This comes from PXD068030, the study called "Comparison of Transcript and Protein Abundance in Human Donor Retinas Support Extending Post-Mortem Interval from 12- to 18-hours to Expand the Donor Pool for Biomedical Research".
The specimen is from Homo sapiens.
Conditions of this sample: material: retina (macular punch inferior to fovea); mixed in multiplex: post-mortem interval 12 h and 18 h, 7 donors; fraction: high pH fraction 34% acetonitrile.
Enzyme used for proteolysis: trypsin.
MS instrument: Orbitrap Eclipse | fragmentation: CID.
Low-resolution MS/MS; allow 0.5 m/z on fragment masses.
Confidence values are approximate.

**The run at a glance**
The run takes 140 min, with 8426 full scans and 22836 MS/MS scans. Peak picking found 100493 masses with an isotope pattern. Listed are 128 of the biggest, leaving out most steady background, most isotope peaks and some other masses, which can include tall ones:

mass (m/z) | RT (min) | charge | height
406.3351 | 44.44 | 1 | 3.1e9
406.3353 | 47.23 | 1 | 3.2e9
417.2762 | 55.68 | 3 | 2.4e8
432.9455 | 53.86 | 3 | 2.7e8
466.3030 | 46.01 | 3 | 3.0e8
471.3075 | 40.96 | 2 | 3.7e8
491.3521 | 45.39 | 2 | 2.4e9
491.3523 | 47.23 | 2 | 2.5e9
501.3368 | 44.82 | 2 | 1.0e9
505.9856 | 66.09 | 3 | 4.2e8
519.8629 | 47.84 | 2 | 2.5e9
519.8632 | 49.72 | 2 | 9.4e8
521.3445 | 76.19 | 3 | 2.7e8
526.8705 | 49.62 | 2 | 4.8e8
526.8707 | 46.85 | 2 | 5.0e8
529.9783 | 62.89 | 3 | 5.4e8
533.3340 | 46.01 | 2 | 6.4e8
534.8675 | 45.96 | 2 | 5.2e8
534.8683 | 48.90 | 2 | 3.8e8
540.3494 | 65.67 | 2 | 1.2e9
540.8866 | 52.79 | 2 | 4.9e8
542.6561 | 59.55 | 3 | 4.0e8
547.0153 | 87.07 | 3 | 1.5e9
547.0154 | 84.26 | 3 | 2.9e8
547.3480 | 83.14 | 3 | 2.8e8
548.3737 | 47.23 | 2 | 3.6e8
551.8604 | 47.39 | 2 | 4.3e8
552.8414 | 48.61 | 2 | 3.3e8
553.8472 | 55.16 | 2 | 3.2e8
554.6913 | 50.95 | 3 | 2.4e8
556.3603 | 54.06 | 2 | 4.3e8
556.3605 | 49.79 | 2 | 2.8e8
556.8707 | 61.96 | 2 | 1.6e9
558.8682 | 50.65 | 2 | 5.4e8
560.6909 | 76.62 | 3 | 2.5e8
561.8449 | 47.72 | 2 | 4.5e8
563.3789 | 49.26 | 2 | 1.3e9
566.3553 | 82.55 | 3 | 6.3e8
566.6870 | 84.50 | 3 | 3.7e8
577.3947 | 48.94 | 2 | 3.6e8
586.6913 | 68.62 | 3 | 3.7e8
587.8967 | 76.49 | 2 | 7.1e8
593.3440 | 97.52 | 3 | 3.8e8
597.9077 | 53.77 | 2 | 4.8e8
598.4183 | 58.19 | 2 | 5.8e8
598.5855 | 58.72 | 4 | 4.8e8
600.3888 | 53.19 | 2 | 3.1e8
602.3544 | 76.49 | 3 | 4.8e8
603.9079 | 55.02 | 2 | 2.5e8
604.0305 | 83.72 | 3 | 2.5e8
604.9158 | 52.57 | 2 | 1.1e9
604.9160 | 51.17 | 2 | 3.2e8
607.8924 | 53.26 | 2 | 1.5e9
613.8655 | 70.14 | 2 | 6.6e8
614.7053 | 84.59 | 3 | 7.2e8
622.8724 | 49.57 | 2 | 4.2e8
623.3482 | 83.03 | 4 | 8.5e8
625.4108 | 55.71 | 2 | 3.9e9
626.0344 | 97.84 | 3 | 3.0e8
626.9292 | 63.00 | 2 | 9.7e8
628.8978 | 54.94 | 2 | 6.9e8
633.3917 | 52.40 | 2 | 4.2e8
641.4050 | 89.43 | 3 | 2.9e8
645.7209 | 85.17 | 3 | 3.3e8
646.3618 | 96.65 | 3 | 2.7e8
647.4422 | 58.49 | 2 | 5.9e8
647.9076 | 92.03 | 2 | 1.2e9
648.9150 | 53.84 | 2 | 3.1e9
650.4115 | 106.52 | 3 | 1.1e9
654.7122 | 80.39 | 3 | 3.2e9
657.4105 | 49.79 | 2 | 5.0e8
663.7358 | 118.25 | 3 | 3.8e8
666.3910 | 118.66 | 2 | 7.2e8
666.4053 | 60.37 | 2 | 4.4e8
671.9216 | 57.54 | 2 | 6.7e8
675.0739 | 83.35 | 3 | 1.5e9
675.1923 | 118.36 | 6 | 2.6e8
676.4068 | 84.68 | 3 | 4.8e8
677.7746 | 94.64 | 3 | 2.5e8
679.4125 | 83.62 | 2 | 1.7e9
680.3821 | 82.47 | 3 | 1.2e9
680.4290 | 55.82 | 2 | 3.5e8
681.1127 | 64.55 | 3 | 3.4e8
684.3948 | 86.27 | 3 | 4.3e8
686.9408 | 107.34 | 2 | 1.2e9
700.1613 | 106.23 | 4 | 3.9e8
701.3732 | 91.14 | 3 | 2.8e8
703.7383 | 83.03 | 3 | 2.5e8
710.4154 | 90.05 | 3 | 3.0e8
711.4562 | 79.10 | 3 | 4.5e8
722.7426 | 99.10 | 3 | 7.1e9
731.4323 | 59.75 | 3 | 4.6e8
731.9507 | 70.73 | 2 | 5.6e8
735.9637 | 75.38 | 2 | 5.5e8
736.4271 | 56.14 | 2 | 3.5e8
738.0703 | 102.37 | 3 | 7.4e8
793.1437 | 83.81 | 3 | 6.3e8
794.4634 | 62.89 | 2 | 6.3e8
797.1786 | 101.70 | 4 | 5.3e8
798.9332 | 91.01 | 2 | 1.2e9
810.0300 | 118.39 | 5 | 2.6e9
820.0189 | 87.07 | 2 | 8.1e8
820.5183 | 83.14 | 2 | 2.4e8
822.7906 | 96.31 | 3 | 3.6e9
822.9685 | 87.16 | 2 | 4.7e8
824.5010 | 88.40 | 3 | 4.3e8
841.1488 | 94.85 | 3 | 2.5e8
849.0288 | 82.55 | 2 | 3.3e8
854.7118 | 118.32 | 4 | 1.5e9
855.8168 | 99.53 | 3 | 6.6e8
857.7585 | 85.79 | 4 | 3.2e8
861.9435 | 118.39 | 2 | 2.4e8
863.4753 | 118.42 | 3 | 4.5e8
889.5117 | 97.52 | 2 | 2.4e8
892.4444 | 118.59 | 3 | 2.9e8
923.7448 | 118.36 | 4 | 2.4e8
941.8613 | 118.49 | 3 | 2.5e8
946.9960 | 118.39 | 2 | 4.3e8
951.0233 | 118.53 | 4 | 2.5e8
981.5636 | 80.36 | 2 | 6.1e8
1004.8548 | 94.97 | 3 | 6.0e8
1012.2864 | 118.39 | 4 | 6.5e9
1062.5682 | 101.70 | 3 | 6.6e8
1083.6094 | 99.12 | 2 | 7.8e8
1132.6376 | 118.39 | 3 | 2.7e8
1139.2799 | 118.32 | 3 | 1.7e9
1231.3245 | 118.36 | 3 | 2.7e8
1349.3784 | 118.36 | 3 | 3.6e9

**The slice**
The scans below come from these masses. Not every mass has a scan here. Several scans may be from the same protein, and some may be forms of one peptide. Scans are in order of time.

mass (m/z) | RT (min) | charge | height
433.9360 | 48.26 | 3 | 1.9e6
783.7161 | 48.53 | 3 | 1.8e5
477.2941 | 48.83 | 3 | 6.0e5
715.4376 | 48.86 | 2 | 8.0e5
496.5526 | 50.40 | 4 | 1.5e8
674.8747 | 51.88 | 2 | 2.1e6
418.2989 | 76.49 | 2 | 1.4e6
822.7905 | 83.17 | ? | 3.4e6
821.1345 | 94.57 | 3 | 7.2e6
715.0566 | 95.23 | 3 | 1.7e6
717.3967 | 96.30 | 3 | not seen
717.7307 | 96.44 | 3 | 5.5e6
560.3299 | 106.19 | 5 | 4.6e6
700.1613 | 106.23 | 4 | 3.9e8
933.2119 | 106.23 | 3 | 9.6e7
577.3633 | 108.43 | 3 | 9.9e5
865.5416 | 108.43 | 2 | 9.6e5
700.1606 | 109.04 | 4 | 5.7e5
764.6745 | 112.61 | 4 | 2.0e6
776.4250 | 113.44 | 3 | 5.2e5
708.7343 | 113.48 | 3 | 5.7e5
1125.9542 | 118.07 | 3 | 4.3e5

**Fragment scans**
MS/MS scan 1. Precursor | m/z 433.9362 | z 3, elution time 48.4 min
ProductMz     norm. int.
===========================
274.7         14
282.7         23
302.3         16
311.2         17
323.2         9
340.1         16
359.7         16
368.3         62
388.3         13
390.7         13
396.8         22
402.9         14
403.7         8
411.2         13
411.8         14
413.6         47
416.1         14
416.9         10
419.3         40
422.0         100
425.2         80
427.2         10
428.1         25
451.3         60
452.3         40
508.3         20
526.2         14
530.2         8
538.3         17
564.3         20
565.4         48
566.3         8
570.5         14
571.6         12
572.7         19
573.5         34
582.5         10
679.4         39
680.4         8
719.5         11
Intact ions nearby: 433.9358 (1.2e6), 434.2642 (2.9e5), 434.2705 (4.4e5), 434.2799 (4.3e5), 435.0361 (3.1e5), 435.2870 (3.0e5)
Peak assignments: 451.3 y1 +K(tmtpro); 508.3 y2 +G; 311.2 y3(2+) +L; 368.3 y5(2+) +GG; 565.4 b2 +(tmtpro)-M(ox)L; 679.4 b4 +GG; 396.8 b5(2+) +L; 340.1 b4(2+) or y4(2+); 425.2 b6(2+) or y6(2+); 428.1 precursor-18(3+); 566.3 b2 13C; 680.4 b4 13C
ID: (tmtpro)-M(ox)LGGLGK(tmtpro) [85%] / (tmtpro)-GM(ox)AVLGK(tmtpro) [10%]

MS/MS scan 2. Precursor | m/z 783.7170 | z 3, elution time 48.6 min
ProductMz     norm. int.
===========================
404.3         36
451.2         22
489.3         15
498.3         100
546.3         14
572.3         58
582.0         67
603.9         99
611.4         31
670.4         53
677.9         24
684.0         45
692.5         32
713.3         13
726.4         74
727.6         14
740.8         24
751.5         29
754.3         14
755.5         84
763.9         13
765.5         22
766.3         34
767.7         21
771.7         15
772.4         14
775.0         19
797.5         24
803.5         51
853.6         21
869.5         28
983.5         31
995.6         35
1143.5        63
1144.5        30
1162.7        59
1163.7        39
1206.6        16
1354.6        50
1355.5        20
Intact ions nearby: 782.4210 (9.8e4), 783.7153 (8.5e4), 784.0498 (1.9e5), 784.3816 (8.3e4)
Peak assignments: none
ID: not identified

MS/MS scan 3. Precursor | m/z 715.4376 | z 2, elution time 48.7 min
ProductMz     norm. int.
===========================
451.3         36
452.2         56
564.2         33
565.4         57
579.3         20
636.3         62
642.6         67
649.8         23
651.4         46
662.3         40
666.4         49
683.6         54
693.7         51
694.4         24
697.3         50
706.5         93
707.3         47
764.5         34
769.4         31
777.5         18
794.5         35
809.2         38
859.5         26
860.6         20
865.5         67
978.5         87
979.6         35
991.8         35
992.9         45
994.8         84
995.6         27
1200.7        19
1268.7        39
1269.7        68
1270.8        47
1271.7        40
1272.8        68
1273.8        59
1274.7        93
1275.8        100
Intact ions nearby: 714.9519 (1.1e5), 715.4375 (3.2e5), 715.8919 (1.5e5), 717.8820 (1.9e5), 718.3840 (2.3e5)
Peak assignments: 451.3 y1 +K(tmtpro); 579.3 y2 +Q; 666.4 y3 +S; 794.5 y4 +Q; 865.5 y5 +A; 978.5 y6 +L; 452.2 b1 +(tmtpro)-F; 565.4 b2 +L; 636.3 b3 +A; 764.5 b4 +Q; 777.5 y4-17; 706.5 precursor-18(2+)
ID: (tmtpro)-FLAQSQK(tmtpro) [99%]

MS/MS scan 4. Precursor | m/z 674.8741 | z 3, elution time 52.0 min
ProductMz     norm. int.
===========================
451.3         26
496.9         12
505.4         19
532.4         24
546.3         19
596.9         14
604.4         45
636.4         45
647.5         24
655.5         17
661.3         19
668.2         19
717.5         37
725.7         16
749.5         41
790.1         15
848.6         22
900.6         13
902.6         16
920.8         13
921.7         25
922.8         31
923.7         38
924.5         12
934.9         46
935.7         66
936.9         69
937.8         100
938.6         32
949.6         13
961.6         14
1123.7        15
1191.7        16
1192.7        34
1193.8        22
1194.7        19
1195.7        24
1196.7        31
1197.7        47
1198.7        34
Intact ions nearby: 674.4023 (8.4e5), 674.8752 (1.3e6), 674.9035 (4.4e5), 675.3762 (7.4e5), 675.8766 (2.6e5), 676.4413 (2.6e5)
Peak assignments: none
ID: no reliable match

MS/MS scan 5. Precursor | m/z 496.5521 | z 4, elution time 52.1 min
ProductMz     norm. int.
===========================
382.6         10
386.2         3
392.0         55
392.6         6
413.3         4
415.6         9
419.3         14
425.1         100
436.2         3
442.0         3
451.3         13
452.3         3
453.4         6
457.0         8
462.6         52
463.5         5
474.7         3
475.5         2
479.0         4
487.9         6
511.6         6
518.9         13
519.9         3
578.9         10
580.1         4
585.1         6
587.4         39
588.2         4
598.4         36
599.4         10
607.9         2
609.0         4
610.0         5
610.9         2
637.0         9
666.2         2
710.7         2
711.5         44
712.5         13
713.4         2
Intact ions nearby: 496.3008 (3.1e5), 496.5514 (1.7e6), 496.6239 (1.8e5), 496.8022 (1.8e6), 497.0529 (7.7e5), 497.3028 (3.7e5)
Peak assignments: none
ID: no reliable match

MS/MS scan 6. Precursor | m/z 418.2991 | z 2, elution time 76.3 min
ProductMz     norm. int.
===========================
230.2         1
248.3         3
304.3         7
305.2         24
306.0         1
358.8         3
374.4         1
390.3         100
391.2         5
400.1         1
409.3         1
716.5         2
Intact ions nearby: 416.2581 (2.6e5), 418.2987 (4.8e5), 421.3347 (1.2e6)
Peak assignments: none
ID: unknown

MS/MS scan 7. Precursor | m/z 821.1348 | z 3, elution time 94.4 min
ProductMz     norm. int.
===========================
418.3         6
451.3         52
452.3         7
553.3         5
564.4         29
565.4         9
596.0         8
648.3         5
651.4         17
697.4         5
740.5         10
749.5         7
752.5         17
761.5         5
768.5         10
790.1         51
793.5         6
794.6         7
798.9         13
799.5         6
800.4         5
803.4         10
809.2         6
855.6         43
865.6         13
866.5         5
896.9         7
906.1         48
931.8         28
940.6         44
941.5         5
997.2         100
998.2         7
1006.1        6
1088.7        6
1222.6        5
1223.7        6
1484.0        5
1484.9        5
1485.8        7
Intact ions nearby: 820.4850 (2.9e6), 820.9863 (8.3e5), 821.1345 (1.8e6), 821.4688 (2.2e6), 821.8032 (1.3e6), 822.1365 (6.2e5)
Peak assignments: 451.3 y1 +K(tmtpro); 564.4 y2 +L; 651.4 y3 +S; 752.5 y4 +T; 865.6 y5 +I; 418.3 b1 +(tmtpro)-I; 761.5 b4 +FPV; 648.3 b9(2+); 749.5 b11(2+) +DS; 798.9 b12(2+) +V; 855.6 b13(2+) +I; 906.1 b14(2+) +T; 1006.1 b16(2+) +SL; 596.0 b8-18(2+); 740.5 b11-18(2+); 790.1 b12-18(2+); 997.2 b16-18(2+); 452.3 y1 13C; 866.5 y5 13C
ID: (tmtpro)-IFPVC(cam)SSLSDSVITSLK(tmtpro) [99%]

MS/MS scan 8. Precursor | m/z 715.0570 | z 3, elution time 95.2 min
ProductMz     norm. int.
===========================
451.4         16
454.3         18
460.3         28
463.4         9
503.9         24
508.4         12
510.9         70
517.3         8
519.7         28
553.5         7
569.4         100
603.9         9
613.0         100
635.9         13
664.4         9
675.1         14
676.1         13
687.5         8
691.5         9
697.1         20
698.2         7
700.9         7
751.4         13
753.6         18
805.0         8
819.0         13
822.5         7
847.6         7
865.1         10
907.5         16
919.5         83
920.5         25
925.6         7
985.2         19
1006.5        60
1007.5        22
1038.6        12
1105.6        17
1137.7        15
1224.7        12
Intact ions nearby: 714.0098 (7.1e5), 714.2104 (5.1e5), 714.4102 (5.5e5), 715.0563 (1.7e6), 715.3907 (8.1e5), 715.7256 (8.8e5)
Peak assignments: 517.3 y4; 664.4 y5 +F; 751.4 y6 +S; 822.5 y7 +A; 919.5 y8 +P; 460.3 y8(2+); 1006.5 y9 +S; 503.9 y9(2+); 1105.6 y10 +V; 553.5 y10(2+); 691.5 b3 +(tmtpro)-LIC(cam); 925.6 b5 +FS; 463.4 b5(2+); 1038.6 b6 +L; 1137.7 b7 +V; 569.4 b7(2+); 1224.7 b8 +S; 613.0 b8(2+); 697.1 b10(2+) +PA; 985.2 b15(2+); 451.4 y8-18(2+); 907.5 b5-18; 603.9 b8-18(2+); 805.0 b12-18(2+); 920.5 y8 13C; 1007.5 y9 13C
ID: (tmtpro)-LIC(cam)FSLVSPASFENVR [99%]

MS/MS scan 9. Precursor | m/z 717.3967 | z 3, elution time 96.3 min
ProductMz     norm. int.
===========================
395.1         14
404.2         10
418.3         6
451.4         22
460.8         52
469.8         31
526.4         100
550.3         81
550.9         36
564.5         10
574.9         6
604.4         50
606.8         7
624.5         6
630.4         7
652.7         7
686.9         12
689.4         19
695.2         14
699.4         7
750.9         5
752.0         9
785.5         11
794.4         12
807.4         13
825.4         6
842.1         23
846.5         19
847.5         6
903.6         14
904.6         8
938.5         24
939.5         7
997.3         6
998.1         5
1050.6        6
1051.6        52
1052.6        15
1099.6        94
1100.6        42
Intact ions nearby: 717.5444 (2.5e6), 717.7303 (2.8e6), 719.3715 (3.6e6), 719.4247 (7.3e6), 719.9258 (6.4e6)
Peak assignments: 846.5 y6; 903.6 y7 +G; 1099.6 y9 +PV; 550.3 y9(2+); 606.8 y10(2+) +I; 825.4 b5; 938.5 b6 +L; 469.8 b6(2+); 1051.6 b7 +I; 526.4 b7(2+); 574.9 b8(2+) +P; 624.5 b9(2+) +V; 807.4 b5-18; 847.5 y6 13C; 904.6 y7 13C; 939.5 b6 13C; 1052.6 b7 13C; 1100.6 y9 13C
ID: (tmtpro)-C(cam)TATSLIPVGPIQWFR [90%]

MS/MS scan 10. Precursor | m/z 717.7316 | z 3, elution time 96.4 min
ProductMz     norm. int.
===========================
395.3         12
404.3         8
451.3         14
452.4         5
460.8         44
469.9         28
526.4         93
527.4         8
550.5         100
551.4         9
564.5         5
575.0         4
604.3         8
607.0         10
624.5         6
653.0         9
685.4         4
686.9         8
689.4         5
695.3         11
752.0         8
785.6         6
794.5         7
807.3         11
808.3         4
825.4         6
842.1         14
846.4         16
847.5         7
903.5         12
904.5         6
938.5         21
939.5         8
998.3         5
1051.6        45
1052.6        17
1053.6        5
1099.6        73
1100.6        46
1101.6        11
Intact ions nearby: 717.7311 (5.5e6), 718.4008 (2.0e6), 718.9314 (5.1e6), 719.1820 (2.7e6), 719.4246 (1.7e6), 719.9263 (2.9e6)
Peak assignments: 846.4 y6; 903.5 y7 +G; 1099.6 y9 +PV; 550.5 y9(2+); 607.0 y10(2+) +I; 825.4 b5; 938.5 b6 +L; 469.9 b6(2+); 1051.6 b7 +I; 526.4 b7(2+); 575.0 b8(2+) +P; 624.5 b9(2+) +V; 653.0 b10(2+) +G; 807.3 b5-18; 808.3 b5-18 13C; 847.5 y6 13C; 904.5 y7 13C; 939.5 b6 13C; 1052.6 b7 13C; 1100.6 y9 13C
ID: (tmtpro)-C(cam)TATSLIPVGPIQWFR with an M+1 precursor [90%]

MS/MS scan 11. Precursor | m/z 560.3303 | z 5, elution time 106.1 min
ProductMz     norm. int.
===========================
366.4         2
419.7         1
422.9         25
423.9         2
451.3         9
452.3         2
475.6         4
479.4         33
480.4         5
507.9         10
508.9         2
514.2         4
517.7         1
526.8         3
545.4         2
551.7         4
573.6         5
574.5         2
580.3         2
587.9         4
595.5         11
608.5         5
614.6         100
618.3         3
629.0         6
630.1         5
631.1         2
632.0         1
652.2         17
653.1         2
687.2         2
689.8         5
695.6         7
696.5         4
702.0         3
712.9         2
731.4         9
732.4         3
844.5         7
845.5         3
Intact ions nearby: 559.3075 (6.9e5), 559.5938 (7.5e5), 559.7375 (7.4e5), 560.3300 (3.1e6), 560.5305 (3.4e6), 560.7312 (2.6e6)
Peak assignments: 451.3 y1 +K(tmtpro); 580.3 y2 +E; 595.5 y10(3+); 614.6 y11(3+) +G; 652.2 y12(3+) +L; 618.3 b3 +(tmtpro)-ELA; 731.4 b4 +I; 844.5 b5 +L; 422.9 b5(2+); 479.4 b6(2+) +L; 507.9 b7(2+) or y8-18(3+); 452.3 y1 13C; 732.4 b4 13C; 845.5 b5 13C
ID: (tmtpro)-ELAILLGMLDPAEK(tmtpro)DEK(tmtpro) [99%]

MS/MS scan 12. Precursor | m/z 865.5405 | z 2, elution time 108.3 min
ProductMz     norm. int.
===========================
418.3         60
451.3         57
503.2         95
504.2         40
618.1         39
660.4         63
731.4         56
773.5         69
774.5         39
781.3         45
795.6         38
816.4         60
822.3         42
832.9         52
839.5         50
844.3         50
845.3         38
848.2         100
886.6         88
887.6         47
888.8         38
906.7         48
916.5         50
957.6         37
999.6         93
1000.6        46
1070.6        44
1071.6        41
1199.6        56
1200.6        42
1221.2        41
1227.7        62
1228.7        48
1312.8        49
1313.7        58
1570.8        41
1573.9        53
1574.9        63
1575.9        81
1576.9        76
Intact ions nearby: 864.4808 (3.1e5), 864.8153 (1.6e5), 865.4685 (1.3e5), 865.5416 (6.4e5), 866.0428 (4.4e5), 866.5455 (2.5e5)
Peak assignments: 503.2 y4; 618.1 y5 +D; 731.4 y6 +L; 844.3 y7 +L; 957.6 y8 +I; 1070.6 y9 +L; 1199.6 y10 +E; 1312.8 y11 +L; 418.3 b1 +(tmtpro)-L; 660.4 b3 +LE; 773.5 b4 +L; 886.6 b5 +I; 999.6 b6 +L; 1227.7 b8 +LD; 504.2 y4 13C; 774.5 b4 13C; 887.6 b5 13C; 1000.6 b6 13C; 1200.6 y10 13C; 1228.7 b8 13C
ID: (tmtpro)-LLELILLDQTVR [99%]

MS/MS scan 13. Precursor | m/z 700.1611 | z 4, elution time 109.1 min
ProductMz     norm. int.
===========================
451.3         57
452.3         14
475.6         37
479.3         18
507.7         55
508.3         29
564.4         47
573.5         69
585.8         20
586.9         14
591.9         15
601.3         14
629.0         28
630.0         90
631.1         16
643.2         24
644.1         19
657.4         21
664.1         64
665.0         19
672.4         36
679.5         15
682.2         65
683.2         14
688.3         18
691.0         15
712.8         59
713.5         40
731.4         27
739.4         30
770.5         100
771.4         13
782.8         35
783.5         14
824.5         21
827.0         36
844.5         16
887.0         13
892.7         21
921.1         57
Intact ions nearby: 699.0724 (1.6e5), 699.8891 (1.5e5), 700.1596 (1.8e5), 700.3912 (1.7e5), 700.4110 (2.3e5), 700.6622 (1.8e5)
Same neutral mass as scan 11, in a different charge state, but 3 min later. The peaks in common include that scan's b4, b5 and y1.
Peak assignments: 451.3 y1 +K(tmtpro); 629.0 y5(2+); 770.5 y8(2+) +DPA; 827.0 y9(2+) +L; 892.7 y10(2+) +M; 921.1 y11(2+) +G; 731.4 b4; 844.5 b5 +L; 573.5 b8(2+) +LGM; 630.0 b9(2+) +L; 564.4 b8-18(2+) or y4(2+); 452.3 y1 13C
ID: (tmtpro)-ELAILLGMLDPAEK(tmtpro)DEK(tmtpro) [99%]

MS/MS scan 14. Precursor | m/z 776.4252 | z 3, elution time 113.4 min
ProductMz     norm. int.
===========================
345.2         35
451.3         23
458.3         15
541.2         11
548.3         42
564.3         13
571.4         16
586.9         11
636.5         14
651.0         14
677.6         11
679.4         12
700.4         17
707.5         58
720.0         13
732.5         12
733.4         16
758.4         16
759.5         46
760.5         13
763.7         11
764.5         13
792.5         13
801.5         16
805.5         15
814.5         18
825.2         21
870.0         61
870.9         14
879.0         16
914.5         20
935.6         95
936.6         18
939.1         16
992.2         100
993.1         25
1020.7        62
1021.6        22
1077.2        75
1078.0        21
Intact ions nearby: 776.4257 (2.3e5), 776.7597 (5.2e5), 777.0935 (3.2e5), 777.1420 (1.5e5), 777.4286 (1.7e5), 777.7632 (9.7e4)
Peak assignments: 345.2 y3 +GLR; 458.3 y4 +L; 571.4 y5 +L; 700.4 y6 +E; 801.5 y7 +T; 914.5 y8 +L; 651.0 b8(2+); 707.5 b9(2+) +I; 814.5 b11(2+) +LT; 879.0 b12(2+) +E; 935.6 b13(2+) +L; 992.2 b14(2+) +L; 1020.7 b15(2+) +G; 1077.2 b16(2+) +L; 805.5 b11-18(2+); 870.0 b12-18(2+)
ID: (tmtpro)-TYTDQC(cam)VQILTELLGLR [90%]

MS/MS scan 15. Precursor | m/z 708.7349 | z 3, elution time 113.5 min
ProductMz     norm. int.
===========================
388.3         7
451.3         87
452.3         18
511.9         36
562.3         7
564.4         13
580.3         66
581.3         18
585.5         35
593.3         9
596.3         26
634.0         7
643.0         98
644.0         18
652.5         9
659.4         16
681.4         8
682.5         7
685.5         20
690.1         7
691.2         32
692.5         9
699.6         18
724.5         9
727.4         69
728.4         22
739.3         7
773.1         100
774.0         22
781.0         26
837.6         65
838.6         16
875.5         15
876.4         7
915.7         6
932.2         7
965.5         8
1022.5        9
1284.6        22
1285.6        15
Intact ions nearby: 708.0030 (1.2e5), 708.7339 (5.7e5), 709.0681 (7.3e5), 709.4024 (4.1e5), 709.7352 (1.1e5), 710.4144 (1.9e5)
Peak assignments: 451.3 y1 +K(tmtpro); 580.3 y2 +E; 727.4 y3 +F; 659.4 b3 +(tmtpro)-LQL; 875.5 b5 +SE; 1022.5 b6 +F; 511.9 b6(2+); 585.5 b7(2+) +F; 1284.6 b8 +D; 643.0 b8(2+); 699.6 b9(2+) +I; 773.1 b10(2+) +F; 837.6 b11(2+) +E; 562.3 y2-18; 724.5 y9-18(2+); 781.0 y10-18(2+); 634.0 b8-18(2+); 452.3 y1 13C; 581.3 y2 13C; 876.4 b5 13C; 1285.6 b8 13C
ID: (tmtpro)-LQLSEFFDIFEK(tmtpro) [99%]

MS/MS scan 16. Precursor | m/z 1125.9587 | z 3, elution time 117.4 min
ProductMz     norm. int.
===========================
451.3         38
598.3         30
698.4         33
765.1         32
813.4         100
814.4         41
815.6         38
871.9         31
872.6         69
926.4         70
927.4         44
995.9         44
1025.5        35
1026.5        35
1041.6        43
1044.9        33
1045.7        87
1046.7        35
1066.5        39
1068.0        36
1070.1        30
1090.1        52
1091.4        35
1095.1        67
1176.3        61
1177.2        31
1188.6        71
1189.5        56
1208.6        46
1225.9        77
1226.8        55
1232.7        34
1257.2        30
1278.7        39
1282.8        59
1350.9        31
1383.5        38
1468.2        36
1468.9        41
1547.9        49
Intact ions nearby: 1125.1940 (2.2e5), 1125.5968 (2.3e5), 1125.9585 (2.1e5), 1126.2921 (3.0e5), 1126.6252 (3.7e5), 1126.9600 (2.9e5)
Peak assignments: 451.3 y1 +K(tmtpro); 698.4 y3 +SC(cam); 813.4 y4 +D; 926.4 y5 +I; 1025.5 y6 +V; 1188.6 y7 +Y; 1066.5 y16(2+); 1045.7 b7; 995.9 b16(2+); 1176.3 b19(2+) +VVY; 1225.9 b20(2+) +V; 1383.5 b23(2+) +IDS; 765.1 b12-18(2+); 814.4 y4 13C; 927.4 y5 13C; 1046.7 b7 13C; 1189.5 y7 13C
ID: (tmtpro)-VILSTNIAETSITINDVVYVIDSC(cam)K(tmtpro) [90%]

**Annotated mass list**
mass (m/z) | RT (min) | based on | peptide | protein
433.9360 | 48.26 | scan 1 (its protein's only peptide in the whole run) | (tmtpro)-M(ox)LGGLGK(tmtpro) | FAM25A (rests on one peptide)
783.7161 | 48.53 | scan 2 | not assigned | -
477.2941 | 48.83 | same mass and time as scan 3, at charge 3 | (tmtpro)-FLAQSQK(tmtpro) | VIRMA
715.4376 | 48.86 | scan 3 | (tmtpro)-FLAQSQK(tmtpro) | VIRMA
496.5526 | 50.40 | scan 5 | not assigned | -
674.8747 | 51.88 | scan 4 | not assigned | -
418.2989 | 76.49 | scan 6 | not assigned | -
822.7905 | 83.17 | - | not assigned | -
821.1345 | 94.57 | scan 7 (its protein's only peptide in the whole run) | (tmtpro)-IFPVC(cam)SSLSDSVITSLK(tmtpro) | FPGT (rests on one peptide)
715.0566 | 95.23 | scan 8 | (tmtpro)-LIC(cam)FSLVSPASFENVR | RAC1 (or a close relative)
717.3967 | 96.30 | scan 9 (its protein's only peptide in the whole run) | (tmtpro)-C(cam)TATSLIPVGPIQWFR | SIRPA (rests on one peptide)
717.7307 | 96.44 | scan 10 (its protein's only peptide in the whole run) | (tmtpro)-C(cam)TATSLIPVGPIQWFR with an M+1 precursor | SIRPA (rests on one peptide)
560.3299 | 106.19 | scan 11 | (tmtpro)-ELAILLGMLDPAEK(tmtpro)DEK(tmtpro) | PRDX6
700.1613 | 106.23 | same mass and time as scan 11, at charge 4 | (tmtpro)-ELAILLGMLDPAEK(tmtpro)DEK(tmtpro) | PRDX6
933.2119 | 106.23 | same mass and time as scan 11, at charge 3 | (tmtpro)-ELAILLGMLDPAEK(tmtpro)DEK(tmtpro) | PRDX6
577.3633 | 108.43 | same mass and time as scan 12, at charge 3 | (tmtpro)-LLELILLDQTVR | VIRMA
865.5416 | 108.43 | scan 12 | (tmtpro)-LLELILLDQTVR | VIRMA
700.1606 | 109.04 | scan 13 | (tmtpro)-ELAILLGMLDPAEK(tmtpro)DEK(tmtpro) | PRDX6
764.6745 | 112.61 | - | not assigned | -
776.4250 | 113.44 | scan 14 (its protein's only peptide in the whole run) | (tmtpro)-TYTDQC(cam)VQILTELLGLR | AP4B1 (rests on one peptide)
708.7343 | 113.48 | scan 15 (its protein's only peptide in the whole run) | (tmtpro)-LQLSEFFDIFEK(tmtpro) | DDHD2 (rests on one peptide)
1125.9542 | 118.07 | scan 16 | (tmtpro)-VILSTNIAETSITINDVVYVIDSC(cam)K(tmtpro) | DHX9

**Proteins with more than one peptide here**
- Scans 3 and 12: 2 peptides of Protein virilizer homolog (VIRMA, Q69YN4). These scans cover residues 534-545 and 710-716 of its 1812 residues.